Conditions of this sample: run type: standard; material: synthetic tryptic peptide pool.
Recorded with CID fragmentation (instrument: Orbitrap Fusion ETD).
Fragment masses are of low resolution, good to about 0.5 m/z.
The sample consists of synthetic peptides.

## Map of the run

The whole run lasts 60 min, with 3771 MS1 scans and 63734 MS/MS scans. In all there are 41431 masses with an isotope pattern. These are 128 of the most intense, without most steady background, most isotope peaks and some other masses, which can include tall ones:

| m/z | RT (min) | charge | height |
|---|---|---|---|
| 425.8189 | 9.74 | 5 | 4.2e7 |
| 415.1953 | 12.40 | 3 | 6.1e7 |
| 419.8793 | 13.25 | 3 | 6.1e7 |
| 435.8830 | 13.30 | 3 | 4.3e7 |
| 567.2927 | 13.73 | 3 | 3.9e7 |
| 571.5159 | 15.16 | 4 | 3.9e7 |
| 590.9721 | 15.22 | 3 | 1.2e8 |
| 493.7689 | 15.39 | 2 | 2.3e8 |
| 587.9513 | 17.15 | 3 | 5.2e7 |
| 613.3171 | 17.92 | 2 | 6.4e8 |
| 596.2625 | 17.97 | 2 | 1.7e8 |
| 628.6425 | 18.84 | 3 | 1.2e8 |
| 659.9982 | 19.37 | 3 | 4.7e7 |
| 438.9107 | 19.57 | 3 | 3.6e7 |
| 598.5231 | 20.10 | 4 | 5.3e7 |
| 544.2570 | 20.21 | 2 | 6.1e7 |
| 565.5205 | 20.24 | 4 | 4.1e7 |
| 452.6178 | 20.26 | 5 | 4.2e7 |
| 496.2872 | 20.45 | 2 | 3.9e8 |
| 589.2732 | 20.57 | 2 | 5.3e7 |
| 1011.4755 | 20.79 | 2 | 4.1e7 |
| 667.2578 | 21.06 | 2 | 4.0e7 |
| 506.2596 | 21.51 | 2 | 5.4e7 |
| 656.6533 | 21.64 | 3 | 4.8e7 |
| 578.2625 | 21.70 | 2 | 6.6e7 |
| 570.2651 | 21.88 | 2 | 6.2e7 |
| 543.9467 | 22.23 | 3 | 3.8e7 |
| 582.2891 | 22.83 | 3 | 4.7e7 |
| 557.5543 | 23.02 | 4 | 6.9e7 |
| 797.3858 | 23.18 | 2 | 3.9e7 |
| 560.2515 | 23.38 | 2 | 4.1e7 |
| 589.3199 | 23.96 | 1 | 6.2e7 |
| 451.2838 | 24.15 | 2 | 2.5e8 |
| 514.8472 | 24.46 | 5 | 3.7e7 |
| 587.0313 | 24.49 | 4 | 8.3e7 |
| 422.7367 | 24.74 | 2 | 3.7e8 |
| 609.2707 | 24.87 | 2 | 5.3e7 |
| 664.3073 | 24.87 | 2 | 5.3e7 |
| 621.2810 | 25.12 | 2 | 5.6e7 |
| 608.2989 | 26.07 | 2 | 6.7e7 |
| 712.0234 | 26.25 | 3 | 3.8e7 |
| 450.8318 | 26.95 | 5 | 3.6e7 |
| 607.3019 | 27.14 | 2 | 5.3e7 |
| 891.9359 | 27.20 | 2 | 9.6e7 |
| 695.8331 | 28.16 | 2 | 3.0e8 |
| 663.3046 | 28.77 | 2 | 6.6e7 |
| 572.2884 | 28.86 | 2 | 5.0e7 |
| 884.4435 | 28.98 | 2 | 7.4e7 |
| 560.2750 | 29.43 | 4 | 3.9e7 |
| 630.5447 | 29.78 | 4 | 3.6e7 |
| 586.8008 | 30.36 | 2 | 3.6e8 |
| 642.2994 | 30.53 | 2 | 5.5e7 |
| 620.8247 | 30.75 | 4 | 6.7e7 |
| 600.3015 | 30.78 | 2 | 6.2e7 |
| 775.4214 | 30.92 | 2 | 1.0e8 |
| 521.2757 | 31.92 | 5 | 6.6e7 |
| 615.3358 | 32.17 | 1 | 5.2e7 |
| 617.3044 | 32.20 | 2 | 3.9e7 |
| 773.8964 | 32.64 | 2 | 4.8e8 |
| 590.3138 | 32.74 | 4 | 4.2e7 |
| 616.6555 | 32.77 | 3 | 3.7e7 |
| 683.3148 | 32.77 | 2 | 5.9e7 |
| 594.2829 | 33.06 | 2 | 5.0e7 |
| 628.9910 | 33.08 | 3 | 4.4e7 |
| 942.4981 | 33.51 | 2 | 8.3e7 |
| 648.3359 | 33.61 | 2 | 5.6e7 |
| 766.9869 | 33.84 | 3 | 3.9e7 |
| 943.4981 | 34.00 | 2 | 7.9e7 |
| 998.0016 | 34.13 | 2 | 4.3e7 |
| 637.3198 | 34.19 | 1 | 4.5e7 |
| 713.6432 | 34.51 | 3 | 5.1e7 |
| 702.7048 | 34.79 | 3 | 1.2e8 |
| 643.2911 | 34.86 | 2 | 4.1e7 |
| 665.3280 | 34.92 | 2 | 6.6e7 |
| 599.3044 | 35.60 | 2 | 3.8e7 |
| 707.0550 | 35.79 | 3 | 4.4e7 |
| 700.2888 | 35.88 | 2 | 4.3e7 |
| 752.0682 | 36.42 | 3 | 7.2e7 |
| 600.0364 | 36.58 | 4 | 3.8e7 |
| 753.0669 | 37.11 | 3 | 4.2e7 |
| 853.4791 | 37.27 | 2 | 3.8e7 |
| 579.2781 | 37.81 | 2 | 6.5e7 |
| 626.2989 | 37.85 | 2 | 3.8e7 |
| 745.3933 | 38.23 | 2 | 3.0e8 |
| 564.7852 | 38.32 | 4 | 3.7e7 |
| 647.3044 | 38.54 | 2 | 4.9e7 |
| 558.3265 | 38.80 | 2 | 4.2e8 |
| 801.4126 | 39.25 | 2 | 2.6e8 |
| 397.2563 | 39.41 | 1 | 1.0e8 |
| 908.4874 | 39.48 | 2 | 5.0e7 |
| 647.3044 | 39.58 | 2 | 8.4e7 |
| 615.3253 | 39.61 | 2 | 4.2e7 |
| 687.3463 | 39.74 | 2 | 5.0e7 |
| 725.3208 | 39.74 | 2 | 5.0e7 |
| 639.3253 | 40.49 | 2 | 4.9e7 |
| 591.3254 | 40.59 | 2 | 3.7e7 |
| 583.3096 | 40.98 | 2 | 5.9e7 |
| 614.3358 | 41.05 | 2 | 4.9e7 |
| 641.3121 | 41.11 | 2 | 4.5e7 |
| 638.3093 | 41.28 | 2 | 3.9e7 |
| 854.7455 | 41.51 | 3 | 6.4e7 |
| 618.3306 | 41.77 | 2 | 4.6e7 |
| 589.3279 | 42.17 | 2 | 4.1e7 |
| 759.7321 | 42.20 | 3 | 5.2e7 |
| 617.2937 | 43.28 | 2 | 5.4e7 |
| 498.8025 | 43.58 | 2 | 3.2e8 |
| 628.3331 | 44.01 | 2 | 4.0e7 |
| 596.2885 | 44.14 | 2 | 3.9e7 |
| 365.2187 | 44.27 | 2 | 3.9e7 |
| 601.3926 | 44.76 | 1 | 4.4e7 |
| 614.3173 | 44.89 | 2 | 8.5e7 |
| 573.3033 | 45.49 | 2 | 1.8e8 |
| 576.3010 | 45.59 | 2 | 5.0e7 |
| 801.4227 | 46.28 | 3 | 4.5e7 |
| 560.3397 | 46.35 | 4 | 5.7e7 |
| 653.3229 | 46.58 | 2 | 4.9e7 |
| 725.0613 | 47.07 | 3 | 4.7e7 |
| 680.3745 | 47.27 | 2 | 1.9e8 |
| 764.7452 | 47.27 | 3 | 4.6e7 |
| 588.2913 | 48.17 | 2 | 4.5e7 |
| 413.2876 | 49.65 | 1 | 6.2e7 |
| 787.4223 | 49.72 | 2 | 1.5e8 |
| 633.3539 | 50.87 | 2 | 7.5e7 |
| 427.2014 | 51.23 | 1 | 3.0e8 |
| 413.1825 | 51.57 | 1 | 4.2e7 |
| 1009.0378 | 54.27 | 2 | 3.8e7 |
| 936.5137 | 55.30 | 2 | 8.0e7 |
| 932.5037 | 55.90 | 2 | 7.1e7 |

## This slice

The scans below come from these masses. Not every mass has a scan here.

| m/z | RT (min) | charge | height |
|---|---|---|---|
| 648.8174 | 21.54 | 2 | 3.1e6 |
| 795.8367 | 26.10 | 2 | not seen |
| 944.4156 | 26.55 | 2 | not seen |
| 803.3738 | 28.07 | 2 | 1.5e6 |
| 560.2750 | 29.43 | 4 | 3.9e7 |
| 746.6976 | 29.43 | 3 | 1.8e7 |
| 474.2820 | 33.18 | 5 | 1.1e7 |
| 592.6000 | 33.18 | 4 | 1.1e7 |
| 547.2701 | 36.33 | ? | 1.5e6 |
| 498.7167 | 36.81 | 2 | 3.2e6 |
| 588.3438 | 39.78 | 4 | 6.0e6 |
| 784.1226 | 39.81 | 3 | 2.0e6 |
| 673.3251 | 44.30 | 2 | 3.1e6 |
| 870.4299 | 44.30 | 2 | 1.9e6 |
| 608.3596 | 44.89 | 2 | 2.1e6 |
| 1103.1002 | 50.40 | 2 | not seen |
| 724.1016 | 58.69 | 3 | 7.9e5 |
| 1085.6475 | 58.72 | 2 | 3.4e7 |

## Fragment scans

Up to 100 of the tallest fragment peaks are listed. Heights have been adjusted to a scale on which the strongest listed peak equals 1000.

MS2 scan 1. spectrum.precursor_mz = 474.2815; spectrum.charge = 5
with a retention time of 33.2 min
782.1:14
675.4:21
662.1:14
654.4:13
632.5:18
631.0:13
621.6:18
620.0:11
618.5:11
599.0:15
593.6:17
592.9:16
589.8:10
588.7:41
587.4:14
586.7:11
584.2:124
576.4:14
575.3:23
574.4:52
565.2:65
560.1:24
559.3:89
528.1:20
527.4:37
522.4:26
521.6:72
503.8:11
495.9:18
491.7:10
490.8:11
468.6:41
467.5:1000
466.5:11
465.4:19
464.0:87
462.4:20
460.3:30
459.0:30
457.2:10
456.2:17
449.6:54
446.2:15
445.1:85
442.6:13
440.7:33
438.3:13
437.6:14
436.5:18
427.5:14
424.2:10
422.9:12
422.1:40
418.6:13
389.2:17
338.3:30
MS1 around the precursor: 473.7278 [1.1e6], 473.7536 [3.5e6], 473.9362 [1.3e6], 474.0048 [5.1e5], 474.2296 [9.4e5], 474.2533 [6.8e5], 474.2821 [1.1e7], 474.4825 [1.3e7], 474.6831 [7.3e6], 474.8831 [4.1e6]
Fragment assignments: y6^2 338.3 | y5 574.4 | y5 13C 575.3 | y6 675.4
Best candidate: QPLLPHKKGEQPLLLTNAELK
Certainty: 90%
Next best: none

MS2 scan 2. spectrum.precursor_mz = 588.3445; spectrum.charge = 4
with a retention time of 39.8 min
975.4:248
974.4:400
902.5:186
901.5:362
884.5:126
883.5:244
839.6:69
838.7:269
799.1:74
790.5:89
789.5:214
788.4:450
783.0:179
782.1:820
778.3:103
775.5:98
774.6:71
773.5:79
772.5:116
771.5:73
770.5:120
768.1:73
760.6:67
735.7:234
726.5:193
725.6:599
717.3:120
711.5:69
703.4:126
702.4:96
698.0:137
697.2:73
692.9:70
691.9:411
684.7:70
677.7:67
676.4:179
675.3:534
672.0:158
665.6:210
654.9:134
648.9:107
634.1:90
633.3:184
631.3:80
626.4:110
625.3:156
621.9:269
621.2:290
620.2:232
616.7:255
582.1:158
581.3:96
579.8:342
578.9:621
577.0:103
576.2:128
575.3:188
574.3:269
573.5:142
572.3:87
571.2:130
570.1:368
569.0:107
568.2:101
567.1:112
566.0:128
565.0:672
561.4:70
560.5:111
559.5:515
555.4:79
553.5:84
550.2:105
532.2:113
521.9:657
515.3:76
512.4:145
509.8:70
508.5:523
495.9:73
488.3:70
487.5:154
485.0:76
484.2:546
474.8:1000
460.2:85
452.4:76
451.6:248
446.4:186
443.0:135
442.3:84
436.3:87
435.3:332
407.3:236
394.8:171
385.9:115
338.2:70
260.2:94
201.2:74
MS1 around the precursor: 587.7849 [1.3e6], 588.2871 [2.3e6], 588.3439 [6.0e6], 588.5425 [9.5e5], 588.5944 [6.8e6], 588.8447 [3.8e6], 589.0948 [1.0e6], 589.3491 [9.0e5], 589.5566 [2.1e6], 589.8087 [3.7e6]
Against scan 1, this peptide measures about 17.02 Da lighter. The peaks in common include that scan's y5, y6 and y6^2.
Fragment assignments: y2 260.2 | y6^2 338.2 | b4 435.3 | b4 13C 436.3 | y4-18 442.3 | y4 460.2 | b13^3 484.2 | b5-17 515.3 | b14^3 521.9 | b5 532.2 | b15^3 559.5 | y5 574.3 | y6 675.3 | y6 13C 676.4 | b13^2 725.6 | y7-18 770.5 | y7-18 13C 771.5 | b14^2 782.1 | y7 788.4 | y7 13C 789.5 | b15^2 838.7 | y8-18 883.5 | y8 901.5 | y8 13C 902.5
Best candidate: [-17.0265]-QPLLPHKKGEQPLLLTNAELK
Certainty: 99%
Next best: none

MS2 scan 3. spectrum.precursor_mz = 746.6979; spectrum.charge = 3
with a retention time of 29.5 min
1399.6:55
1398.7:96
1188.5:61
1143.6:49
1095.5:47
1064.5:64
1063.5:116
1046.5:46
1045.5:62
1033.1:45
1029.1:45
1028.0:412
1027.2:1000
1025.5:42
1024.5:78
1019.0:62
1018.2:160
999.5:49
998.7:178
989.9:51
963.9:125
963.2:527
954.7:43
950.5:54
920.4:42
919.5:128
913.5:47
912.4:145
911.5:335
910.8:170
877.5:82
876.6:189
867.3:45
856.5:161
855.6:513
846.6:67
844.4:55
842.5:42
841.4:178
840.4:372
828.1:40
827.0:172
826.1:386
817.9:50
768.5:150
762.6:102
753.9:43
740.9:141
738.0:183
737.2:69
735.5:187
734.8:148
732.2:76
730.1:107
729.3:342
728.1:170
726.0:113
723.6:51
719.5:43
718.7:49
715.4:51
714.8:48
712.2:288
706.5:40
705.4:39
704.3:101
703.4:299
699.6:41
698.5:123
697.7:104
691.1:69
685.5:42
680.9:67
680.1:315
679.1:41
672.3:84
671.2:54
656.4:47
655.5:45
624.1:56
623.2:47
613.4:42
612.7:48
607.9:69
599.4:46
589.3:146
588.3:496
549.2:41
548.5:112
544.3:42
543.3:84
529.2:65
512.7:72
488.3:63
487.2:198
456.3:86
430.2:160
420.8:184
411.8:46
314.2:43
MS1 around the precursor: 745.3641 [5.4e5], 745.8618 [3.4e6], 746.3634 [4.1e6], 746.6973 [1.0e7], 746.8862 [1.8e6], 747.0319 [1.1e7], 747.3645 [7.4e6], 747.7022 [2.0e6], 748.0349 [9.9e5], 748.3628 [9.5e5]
Fragment assignments: b4 314.2 | y7^2 420.8 | y8^2 456.3 | y4 487.2 | y4 13C 488.3 | y10^2 548.5 | y5 588.3 | y5 13C 589.3 | y13^2 697.7 | y6 703.4 | y6 13C 704.3 | b8 715.4 | prec-18^3 740.9 | y14^2 762.6 | b16^2 768.5 | b17^2 826.1 | y7 840.4 | y7 13C 841.4 | b9 844.4 | y16^2 855.6 | b18^2 876.6 | y8 911.5 | y8 13C 912.4 | y17^2 919.5 | y18^2 963.2 | y19^2 998.7 | y20-18^2 1018.2 | y9 1024.5 | y9 13C 1025.5 | y20^2 1027.2 | y10 1095.5 | b12 1143.6 | b15 1398.7 | b15 13C 1399.6
Best candidate: GKGASQGEEGLEALAHDTPSQR
Certainty: 99%
Next best: none

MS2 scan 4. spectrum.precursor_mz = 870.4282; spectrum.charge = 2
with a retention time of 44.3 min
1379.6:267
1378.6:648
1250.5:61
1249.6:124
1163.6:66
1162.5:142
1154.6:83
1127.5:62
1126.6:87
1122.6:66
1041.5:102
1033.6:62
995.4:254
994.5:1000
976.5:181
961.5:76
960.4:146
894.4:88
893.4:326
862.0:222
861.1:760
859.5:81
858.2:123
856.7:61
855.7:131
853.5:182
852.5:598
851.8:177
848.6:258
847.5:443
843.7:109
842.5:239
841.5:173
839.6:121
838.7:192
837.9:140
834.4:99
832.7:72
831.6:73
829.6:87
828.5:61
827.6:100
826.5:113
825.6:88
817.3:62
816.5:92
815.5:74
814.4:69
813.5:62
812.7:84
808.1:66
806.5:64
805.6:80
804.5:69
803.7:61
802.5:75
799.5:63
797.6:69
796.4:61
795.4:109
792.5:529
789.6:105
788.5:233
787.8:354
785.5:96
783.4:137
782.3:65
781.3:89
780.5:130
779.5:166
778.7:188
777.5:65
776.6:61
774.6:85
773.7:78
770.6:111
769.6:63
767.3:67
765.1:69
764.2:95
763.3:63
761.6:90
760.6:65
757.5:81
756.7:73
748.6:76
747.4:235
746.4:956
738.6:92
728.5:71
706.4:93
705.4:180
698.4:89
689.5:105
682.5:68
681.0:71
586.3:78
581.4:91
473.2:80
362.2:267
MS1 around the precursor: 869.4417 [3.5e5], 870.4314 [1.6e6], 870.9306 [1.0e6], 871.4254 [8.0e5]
Fragment assignments: y3 362.2 | y4-18 473.2 | y7 746.4 | y7 13C 747.4 | b7-17 763.3 | b15^2 787.8 | y8 847.5 | y8 13C 848.6 | prec-18^2 861.1 | b8 893.4 | b8 13C 894.4 | y9 960.4 | y9 13C 961.5 | b9-18 976.5 | b9 994.5 | b9 13C 995.4 | b11 1162.5 | b11 13C 1163.6 | b12 1249.6 | b12 13C 1250.5 | b13 1378.6 | b13 13C 1379.6
Best candidate: DPSETHILTPASEPVF
Certainty: 99%
Next best: none

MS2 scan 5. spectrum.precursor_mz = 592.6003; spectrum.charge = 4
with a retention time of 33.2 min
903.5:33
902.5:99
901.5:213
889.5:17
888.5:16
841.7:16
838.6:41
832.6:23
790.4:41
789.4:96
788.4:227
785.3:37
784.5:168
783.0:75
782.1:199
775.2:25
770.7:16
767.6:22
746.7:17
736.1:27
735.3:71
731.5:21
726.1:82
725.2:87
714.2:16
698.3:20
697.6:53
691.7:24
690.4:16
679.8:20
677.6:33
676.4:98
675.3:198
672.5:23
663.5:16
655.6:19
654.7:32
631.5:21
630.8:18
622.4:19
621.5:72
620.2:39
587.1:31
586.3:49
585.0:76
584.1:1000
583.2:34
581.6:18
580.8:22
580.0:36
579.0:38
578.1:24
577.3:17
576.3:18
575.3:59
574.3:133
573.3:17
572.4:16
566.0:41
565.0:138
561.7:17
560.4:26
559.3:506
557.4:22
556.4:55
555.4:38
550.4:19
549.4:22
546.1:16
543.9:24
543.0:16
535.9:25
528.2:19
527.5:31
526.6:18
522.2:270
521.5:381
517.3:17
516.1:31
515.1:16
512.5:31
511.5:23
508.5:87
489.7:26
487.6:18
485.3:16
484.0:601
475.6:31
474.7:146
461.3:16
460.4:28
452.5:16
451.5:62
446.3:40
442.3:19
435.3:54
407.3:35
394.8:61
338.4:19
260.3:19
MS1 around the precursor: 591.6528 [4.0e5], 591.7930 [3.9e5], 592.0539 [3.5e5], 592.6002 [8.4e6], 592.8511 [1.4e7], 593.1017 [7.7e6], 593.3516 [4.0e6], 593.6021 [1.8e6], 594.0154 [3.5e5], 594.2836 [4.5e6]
Against scan 2, this peptide measures about 17.02 Da heavier. Shared peaks include scan 2's y4, y5, y6, y7 and y8. Moved by the same mass: that scan's b5 to 549.4.
Fragment assignments: y4 460.4 | b5 549.4 | b10^2 565.0 | y5 574.3 | y5 13C 575.3 | y6 675.3 | y6 13C 676.4 | y7 788.4 | y7 13C 789.4 | y8 901.5 | y8 13C 902.5
Best candidate: QPLLPHKKGEQPLLLTNAELK
Certainty: 99%
Next best: none

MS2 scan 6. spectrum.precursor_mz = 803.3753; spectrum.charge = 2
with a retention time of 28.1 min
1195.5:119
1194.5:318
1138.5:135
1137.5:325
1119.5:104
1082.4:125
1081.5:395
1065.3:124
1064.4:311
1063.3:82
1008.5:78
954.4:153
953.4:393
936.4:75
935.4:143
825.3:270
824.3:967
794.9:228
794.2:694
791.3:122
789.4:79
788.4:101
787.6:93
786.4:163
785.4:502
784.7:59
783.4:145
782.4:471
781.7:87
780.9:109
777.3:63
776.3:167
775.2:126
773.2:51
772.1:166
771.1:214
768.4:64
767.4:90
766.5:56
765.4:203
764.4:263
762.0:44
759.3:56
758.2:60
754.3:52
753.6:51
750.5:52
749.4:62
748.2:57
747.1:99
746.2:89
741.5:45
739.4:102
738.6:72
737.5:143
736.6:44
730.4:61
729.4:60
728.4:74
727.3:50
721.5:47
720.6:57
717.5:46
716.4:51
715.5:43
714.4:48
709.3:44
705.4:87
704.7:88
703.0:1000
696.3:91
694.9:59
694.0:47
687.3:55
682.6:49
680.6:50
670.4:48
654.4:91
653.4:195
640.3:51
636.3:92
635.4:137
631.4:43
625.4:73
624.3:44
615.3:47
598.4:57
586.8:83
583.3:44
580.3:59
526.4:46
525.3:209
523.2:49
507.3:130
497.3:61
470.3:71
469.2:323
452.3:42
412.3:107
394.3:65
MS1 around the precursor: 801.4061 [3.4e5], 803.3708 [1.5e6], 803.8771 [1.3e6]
Fragment assignments: b5-18 394.3 | b5 412.3 | y4 469.2 | y4 13C 470.3 | a6 497.3 | b6-18 507.3 | b6 525.3 | b6 13C 526.4 | y5-18 580.3 | a7 625.4 | b7-18 635.4 | b7 653.4 | y12^2 703.0 | y6-18 709.3 | y6 727.3 | b8-18 764.4 | b8 782.4 | b8 13C 783.4 | prec-18^2 794.2 | y7 824.3 | y7 13C 825.3 | y8-18 935.4 | y8-18 13C 936.4 | y8 953.4 | y8 13C 954.4 | b10 1008.5 | y9-17 1064.4 | y9-17 13C 1065.3 | y9 1081.5 | y9 13C 1082.4 | b11-18 1119.5 | b11 1137.5 | b11 13C 1138.5 | y10 1194.5 | y10 13C 1195.5
Best candidate: GGSPIIQEPEEPSEH
Certainty: 99%
Next best: none

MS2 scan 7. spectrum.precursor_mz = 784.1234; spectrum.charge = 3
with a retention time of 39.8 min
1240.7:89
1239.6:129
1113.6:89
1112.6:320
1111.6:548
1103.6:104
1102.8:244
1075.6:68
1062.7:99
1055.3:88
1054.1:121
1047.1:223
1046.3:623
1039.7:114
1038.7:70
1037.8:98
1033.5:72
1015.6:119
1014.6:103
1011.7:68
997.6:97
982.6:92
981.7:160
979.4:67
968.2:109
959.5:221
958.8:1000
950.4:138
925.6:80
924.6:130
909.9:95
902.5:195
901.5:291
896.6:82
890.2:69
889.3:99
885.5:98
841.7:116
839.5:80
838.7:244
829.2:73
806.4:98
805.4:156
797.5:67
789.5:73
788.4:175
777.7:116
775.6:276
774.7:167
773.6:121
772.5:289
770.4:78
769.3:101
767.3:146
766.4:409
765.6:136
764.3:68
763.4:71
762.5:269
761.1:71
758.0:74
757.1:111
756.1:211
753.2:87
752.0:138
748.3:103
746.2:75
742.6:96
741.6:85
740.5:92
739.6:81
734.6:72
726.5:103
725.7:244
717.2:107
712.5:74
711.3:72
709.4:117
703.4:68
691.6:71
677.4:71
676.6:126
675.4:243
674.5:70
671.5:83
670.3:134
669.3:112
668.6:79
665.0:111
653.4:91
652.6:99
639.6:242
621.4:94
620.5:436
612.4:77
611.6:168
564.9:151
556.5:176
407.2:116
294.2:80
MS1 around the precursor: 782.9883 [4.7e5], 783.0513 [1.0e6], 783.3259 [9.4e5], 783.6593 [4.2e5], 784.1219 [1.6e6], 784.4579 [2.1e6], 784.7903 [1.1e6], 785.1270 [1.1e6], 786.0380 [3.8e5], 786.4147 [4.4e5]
The same neutral mass as scan 2, in a different charge state and at about the same time. The peaks in common include scan 2's b13^2, b15^2, y6, y7 and y8.
Fragment assignments: a3 294.2 | a4 407.2 | y10^2 or b10^2 556.5 | y11^2 or b11^2 620.5 | b6 or b12^2 669.3 | y6 675.4 | y6 13C 676.6 | b13^2 725.7 | y7 788.4 | y7 13C 789.5 | b7 797.5 | b15^2 838.7 | y15^2 841.7 | b16^2 889.3 | y8 901.5 | y8 13C 902.5 | y16^2 909.9 | y17^2 958.8 | b18^2 981.7 | y9-17 997.6 | y9 1014.6 | b19^2 1046.3 | b20^2 1102.8 | y10 or b10 1111.6 | b11 or y11 1239.6
Best candidate: [-17.0265]-QPLLPHKKGEQPLLLTNAELK
Certainty: 99%
Next best: none

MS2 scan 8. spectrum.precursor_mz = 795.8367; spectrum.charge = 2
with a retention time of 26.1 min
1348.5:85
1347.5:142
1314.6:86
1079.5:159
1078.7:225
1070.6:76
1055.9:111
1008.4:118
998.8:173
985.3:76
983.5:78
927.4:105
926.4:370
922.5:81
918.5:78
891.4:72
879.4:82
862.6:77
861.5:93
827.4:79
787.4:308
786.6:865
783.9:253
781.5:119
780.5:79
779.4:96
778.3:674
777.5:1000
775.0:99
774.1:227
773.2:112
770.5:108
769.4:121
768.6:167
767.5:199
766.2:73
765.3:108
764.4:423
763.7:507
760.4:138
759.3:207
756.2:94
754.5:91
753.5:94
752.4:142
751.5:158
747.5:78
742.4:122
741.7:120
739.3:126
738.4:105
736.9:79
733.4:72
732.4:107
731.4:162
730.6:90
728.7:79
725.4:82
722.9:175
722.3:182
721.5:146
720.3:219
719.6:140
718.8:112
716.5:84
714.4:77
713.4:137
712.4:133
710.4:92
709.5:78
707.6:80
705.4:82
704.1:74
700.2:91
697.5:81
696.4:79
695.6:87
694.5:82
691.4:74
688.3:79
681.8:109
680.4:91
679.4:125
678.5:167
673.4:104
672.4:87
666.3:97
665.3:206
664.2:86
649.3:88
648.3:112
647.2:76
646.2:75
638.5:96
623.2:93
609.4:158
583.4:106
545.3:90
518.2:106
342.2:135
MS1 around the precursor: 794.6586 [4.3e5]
Fragment assignments: b5 583.4 | y6-18 647.2 | y6 665.3 | y6 13C 666.3 | b6-18 694.5 | b6 712.4 | y13^2 738.4 | y7 764.4 | y7 13C 765.3 | prec-18^2 786.6 | b7 827.4 | y8 879.4 | b8 926.4 | b8 13C 927.4 | b9 983.5 | y9 1008.4 | b10 1070.6 | b12 1314.6 | y12 1347.5 | y12 13C 1348.5
Best candidate: DKPEIEDVGSDEEE
Certainty: 99%
Next best: none

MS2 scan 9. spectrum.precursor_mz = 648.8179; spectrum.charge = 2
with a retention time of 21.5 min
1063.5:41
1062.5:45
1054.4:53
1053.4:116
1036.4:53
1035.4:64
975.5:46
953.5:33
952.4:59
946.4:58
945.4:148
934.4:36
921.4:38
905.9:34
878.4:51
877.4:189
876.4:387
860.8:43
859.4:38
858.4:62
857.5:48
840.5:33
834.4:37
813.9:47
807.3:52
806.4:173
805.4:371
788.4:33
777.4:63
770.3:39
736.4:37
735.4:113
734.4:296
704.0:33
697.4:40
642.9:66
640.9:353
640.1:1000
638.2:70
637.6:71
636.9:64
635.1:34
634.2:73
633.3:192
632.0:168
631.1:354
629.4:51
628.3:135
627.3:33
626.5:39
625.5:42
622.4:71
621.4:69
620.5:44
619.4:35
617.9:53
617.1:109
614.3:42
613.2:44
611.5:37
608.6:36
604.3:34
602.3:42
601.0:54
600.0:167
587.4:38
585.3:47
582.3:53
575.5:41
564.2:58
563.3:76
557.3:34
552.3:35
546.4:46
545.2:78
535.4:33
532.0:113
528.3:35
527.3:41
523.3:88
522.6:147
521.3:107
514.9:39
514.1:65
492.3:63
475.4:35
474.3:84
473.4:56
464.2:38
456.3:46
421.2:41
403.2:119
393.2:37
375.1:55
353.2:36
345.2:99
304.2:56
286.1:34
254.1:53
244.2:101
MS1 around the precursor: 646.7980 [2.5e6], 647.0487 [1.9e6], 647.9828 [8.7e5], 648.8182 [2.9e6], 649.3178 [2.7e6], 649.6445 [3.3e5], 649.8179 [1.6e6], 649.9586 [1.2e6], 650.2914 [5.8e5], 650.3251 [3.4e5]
Fragment assignments: y2 244.2 | b3-18 304.2 | y3 345.2 | a4 393.2 | b4-18 403.2 | b4 421.2 | y4-17 456.3 | a5 464.2 | y4 473.4 | b5-18 474.3 | b5-18 13C 475.4 | b5 492.3 | y10^2 532.0 | b6 563.3 | y5 633.3 | y5 13C 634.2 | prec-18^2 640.1 | y6 734.4 | y6 13C 735.4 | y7-17 788.4 | y7 805.4 | y8-18 858.4 | y8 876.4 | y8 13C 877.4 | b9-18 934.4 | b9 952.4 | b9 13C 953.5 | y9 975.5 | b10 1053.4 | b10 13C 1054.4 | y10 1062.5
Best candidate: FSSVAATC[+57.0215]QTPK
Certainty: 99%
Next best: none

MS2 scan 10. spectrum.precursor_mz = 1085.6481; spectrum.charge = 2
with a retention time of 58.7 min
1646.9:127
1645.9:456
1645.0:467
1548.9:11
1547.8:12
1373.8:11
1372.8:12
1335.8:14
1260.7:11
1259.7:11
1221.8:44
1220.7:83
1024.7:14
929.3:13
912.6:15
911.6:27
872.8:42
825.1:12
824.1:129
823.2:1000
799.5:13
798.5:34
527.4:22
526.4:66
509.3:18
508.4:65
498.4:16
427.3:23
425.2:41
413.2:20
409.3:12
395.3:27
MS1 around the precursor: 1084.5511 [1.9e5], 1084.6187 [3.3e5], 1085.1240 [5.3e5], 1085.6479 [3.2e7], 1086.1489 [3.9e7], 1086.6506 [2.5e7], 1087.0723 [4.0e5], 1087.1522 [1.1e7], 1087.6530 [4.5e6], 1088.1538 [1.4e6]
Fragment assignments: b4-18 409.3 | b4 427.3 | b5-18 508.4 | b5-18 13C 509.3 | b5 526.4 | b5 13C 527.4 | y8 798.5 | y8 13C 799.5 | y16^2 823.2 | y17^2 872.8 | y9 911.6 | y9 13C 912.6 | y12 1220.7 | y12 13C 1221.8 | b12 1259.7 | b12 13C 1260.7 | b13 1372.8 | b13 13C 1373.8 | y16 1645.0 | y16 13C 1645.9
Best candidate: LTVLVPPDDPVILGGPVISLR
Certainty: 90%
Next best: none

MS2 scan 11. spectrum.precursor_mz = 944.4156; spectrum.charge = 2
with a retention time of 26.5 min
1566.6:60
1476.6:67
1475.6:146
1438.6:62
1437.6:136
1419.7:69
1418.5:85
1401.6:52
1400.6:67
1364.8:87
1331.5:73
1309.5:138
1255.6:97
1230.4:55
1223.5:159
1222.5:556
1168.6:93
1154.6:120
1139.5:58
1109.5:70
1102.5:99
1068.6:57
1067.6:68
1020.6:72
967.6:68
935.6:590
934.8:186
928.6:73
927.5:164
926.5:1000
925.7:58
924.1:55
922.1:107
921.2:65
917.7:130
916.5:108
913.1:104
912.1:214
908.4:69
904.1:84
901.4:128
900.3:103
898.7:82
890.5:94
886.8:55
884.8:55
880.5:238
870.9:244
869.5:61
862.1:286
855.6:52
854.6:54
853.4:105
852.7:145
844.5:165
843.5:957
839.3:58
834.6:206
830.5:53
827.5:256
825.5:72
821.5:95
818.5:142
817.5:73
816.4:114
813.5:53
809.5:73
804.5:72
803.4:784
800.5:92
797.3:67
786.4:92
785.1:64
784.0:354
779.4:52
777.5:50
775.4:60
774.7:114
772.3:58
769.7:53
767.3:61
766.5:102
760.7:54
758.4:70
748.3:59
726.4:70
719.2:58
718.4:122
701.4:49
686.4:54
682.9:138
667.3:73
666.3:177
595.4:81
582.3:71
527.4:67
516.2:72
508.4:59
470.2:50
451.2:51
Fragment assignments: y4 451.2 | b5 470.2 | y6 666.3 | y6 13C 667.3 | a8 758.4 | y7 779.4 | b15^2 784.0 | b8 786.4 | b16^2 827.5 | y16^2 843.5 | b17^2 870.9 | b9 901.4 | prec-18^2 935.6 | y10 1102.5 | b11 1109.5 | b12 1222.5 | b12 13C 1223.5 | y11 1230.4 | b13 1309.5 | y12 1331.5 | y13-18 1400.6 | y13 1418.5 | b14 1437.6 | b14 13C 1438.6 | y14 1475.6 | y14 13C 1476.6 | b15 1566.6
Best candidate: SDPLGSTQDHALSQESSE
Certainty: 99%
Next best: none

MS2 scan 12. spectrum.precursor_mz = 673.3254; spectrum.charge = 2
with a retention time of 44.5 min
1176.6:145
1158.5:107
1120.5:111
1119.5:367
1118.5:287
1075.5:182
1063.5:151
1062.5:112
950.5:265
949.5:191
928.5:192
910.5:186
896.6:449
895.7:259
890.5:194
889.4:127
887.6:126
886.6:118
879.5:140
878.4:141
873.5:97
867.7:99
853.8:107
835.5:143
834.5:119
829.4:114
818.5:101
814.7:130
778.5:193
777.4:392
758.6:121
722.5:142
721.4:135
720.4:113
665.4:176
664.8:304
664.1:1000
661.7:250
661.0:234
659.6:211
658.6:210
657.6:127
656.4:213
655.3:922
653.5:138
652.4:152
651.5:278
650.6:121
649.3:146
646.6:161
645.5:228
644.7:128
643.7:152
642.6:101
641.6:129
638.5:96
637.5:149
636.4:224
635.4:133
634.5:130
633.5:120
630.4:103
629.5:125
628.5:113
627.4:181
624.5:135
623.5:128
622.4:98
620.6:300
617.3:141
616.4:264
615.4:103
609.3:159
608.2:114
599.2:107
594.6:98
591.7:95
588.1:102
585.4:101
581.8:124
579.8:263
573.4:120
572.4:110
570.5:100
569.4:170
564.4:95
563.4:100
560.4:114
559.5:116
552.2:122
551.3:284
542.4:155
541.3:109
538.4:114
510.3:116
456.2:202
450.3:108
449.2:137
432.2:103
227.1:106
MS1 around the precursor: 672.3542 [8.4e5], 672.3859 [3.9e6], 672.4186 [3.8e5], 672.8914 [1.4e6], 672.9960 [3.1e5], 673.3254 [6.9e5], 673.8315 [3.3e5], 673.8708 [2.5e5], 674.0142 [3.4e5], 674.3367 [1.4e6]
Fragment assignments: b2 227.1 | b4 456.2 | y4 or b5-18 551.3 | prec-18^2 664.1 | y6 777.4 | y6 13C 778.5 | y7-17 873.5 | y7 890.5 | y9 1119.5 | y9 13C 1120.5
Best candidate: PENDILLC[+57.0215]ESR
Certainty: 99%
Next best: none

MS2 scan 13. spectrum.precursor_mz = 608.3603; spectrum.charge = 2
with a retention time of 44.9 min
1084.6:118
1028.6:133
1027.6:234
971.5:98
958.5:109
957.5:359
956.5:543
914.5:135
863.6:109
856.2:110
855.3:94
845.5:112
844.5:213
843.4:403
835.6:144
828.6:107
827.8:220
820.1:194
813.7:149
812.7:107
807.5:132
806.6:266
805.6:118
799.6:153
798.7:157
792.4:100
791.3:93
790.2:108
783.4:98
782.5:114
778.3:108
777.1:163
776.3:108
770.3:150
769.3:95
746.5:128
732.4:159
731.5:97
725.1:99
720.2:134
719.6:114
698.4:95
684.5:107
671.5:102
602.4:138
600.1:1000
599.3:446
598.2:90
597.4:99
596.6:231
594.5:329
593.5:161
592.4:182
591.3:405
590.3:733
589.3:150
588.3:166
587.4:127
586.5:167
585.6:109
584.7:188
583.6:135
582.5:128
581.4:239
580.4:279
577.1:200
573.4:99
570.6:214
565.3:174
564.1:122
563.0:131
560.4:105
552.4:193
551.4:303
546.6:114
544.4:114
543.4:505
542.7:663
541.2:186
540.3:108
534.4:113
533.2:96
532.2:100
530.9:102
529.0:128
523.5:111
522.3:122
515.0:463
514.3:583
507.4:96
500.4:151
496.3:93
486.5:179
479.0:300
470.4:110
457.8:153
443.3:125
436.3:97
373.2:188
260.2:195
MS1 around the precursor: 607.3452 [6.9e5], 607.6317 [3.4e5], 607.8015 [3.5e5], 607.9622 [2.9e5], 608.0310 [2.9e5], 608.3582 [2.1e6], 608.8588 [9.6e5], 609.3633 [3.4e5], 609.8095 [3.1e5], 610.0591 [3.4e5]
Fragment assignments: y3 260.2 | y4 373.2 | b4 470.4 | b9^2 514.3 | b10^2 or y10-18^2 542.7 | prec-18^2 599.3 | y7 746.5 | b7 843.4 | b7 13C 844.5 | b8 956.5 | b8 13C 957.5 | b9 1027.6 | b9 13C 1028.6 | b10 1084.6
Best candidate: LAERPYIIAGL
Certainty: 99%
Next best: none

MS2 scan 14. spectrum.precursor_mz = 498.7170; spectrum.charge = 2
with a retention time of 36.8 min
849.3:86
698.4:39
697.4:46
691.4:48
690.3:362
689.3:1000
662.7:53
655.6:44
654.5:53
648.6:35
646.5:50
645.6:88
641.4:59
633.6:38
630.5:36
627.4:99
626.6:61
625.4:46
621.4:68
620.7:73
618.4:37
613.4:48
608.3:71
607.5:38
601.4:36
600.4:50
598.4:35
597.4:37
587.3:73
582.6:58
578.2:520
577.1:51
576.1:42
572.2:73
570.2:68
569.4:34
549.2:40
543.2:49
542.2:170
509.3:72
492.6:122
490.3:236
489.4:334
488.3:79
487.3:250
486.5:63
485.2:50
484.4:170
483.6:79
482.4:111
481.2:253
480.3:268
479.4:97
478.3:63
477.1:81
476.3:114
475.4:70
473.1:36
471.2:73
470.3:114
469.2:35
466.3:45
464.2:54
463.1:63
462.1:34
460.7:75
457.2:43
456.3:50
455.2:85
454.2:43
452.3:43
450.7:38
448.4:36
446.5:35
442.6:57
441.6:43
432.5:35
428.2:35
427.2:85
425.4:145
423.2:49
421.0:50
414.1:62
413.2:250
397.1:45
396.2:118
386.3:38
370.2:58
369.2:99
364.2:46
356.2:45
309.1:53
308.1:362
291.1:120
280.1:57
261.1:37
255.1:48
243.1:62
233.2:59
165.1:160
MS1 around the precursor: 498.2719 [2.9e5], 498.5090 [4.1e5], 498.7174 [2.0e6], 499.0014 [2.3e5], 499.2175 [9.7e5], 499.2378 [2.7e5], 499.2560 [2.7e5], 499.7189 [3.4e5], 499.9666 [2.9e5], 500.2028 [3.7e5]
Fragment assignments: y2 243.1 | a2 280.1 | b2 308.1 | y3 356.2 | y7^2 425.4 | y4 or a3 427.2 | b3 455.2 | prec-18^2 489.4 | y5 542.2 | y5 13C 543.2 | b4 570.2 | y6 689.3 | y6 13C 690.3 | y7 849.3
Best candidate: FC[+57.0215]FDAISH
Certainty: 99%
Next best: none

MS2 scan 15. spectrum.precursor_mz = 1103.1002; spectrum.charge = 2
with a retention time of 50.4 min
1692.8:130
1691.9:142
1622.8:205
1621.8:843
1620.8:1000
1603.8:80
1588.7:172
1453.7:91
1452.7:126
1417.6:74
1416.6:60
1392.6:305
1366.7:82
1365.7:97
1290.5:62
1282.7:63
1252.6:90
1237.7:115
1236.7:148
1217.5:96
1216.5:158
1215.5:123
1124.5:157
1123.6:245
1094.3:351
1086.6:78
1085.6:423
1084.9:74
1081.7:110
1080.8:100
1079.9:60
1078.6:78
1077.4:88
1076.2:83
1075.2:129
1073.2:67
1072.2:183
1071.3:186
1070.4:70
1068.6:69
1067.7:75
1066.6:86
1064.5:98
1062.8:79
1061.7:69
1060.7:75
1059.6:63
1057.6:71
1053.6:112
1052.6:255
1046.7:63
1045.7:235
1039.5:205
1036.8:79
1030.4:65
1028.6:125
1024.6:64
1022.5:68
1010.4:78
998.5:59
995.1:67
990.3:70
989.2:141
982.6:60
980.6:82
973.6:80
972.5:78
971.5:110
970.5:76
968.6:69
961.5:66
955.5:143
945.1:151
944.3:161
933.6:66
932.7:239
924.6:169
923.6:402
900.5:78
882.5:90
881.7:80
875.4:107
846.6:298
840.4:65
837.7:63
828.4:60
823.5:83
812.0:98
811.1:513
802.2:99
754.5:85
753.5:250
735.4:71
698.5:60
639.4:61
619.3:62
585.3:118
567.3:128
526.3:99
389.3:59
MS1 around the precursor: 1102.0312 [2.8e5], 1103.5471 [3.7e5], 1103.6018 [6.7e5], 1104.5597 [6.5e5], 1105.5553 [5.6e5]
Fragment assignments: y3 389.3 | y4 526.3 | b6-18 567.3 | b6 585.3 | y5 639.4 | y6 or b8 753.5 | y15^2 811.1 | b9 840.4 | y16^2 846.6 | y8 923.6 | y8 13C 924.6 | y18^2 932.7 | y19^2 989.2 | y20^2 1045.7 | y9 1052.6 | y9 13C 1053.6 | b11-18 1064.5 | prec-18^2 1094.3 | y10 1123.6 | y10 13C 1124.5 | y11 1236.7 | y11 13C 1237.7 | b13 1282.7 | y12 1365.7 | y12 13C 1366.7 | y13 or b15 1452.7 | y15-17 1603.8 | y15 1620.8 | y15 13C 1621.8 | y16 1691.9 | y16 13C 1692.8
Best candidate: DLLTAAPASEIAEGLNLHTIR
Certainty: 99%
Next best: none

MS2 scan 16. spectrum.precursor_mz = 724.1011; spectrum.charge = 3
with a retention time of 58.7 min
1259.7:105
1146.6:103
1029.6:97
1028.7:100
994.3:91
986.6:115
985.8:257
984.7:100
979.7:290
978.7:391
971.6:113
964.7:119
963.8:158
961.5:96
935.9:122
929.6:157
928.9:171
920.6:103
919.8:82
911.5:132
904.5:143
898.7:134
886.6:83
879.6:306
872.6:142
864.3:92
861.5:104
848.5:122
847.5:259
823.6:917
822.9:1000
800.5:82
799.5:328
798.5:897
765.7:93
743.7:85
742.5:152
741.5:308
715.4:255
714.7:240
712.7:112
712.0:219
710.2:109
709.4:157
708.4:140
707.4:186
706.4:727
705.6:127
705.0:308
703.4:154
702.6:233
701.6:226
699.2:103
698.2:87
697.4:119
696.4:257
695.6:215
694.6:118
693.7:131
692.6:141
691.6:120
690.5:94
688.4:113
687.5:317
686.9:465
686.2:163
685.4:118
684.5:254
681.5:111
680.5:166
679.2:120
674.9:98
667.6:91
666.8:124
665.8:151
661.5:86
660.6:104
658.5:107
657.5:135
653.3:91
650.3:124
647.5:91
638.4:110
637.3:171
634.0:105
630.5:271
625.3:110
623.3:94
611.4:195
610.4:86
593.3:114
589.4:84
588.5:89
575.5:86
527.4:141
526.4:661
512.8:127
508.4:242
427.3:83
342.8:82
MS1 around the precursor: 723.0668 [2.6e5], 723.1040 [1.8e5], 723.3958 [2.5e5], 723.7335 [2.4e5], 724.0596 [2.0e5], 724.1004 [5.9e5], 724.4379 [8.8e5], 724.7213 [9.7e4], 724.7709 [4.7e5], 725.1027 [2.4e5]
Same neutral mass as scan 10, in a different charge state and at about the same time. The peaks in common include that scan's b4, b5, b12, y8, y9, y16^2 and y17^2.
Fragment assignments: b4 427.3 | b5-18 508.4 | y10^2 512.8 | b5 526.4 | b5 13C 527.4 | b12^2 630.5 | y6 684.5 | y6 13C 685.4 | b13^2 686.9 | b14-18^2 706.4 | b14^2 715.4 | y7 741.5 | y7 13C 742.5 | y8 798.5 | y8 13C 799.5 | y16^2 822.9 | y17^2 872.6 | b18^2 898.7 | y9 911.5 | y19^2 978.7 | b11 1146.6 | b12 1259.7
Best candidate: LTVLVPPDDPVILGGPVISLR
Certainty: 99%
Next best: none

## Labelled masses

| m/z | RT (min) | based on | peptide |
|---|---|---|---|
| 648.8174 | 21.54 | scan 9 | FSSVAATC[+57.0215]QTPK |
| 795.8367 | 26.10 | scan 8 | DKPEIEDVGSDEEE |
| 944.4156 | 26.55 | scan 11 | SDPLGSTQDHALSQESSE |
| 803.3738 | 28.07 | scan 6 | GGSPIIQEPEEPSEH |
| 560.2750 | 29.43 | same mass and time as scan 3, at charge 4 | GKGASQGEEGLEALAHDTPSQR |
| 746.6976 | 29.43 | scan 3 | GKGASQGEEGLEALAHDTPSQR |
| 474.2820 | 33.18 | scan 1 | QPLLPHKKGEQPLLLTNAELK |
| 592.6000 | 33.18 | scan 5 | QPLLPHKKGEQPLLLTNAELK |
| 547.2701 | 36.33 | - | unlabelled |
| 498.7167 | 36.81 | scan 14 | FC[+57.0215]FDAISH |
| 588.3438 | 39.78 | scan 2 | [-17.0265]-QPLLPHKKGEQPLLLTNAELK |
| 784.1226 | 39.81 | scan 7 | [-17.0265]-QPLLPHKKGEQPLLLTNAELK |
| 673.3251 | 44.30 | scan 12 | PENDILLC[+57.0215]ESR |
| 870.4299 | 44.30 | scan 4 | DPSETHILTPASEPVF |
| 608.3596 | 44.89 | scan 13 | LAERPYIIAGL |
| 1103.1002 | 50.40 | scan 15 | DLLTAAPASEIAEGLNLHTIR |
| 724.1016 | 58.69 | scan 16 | LTVLVPPDDPVILGGPVISLR |
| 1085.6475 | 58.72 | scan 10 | LTVLVPPDDPVILGGPVISLR |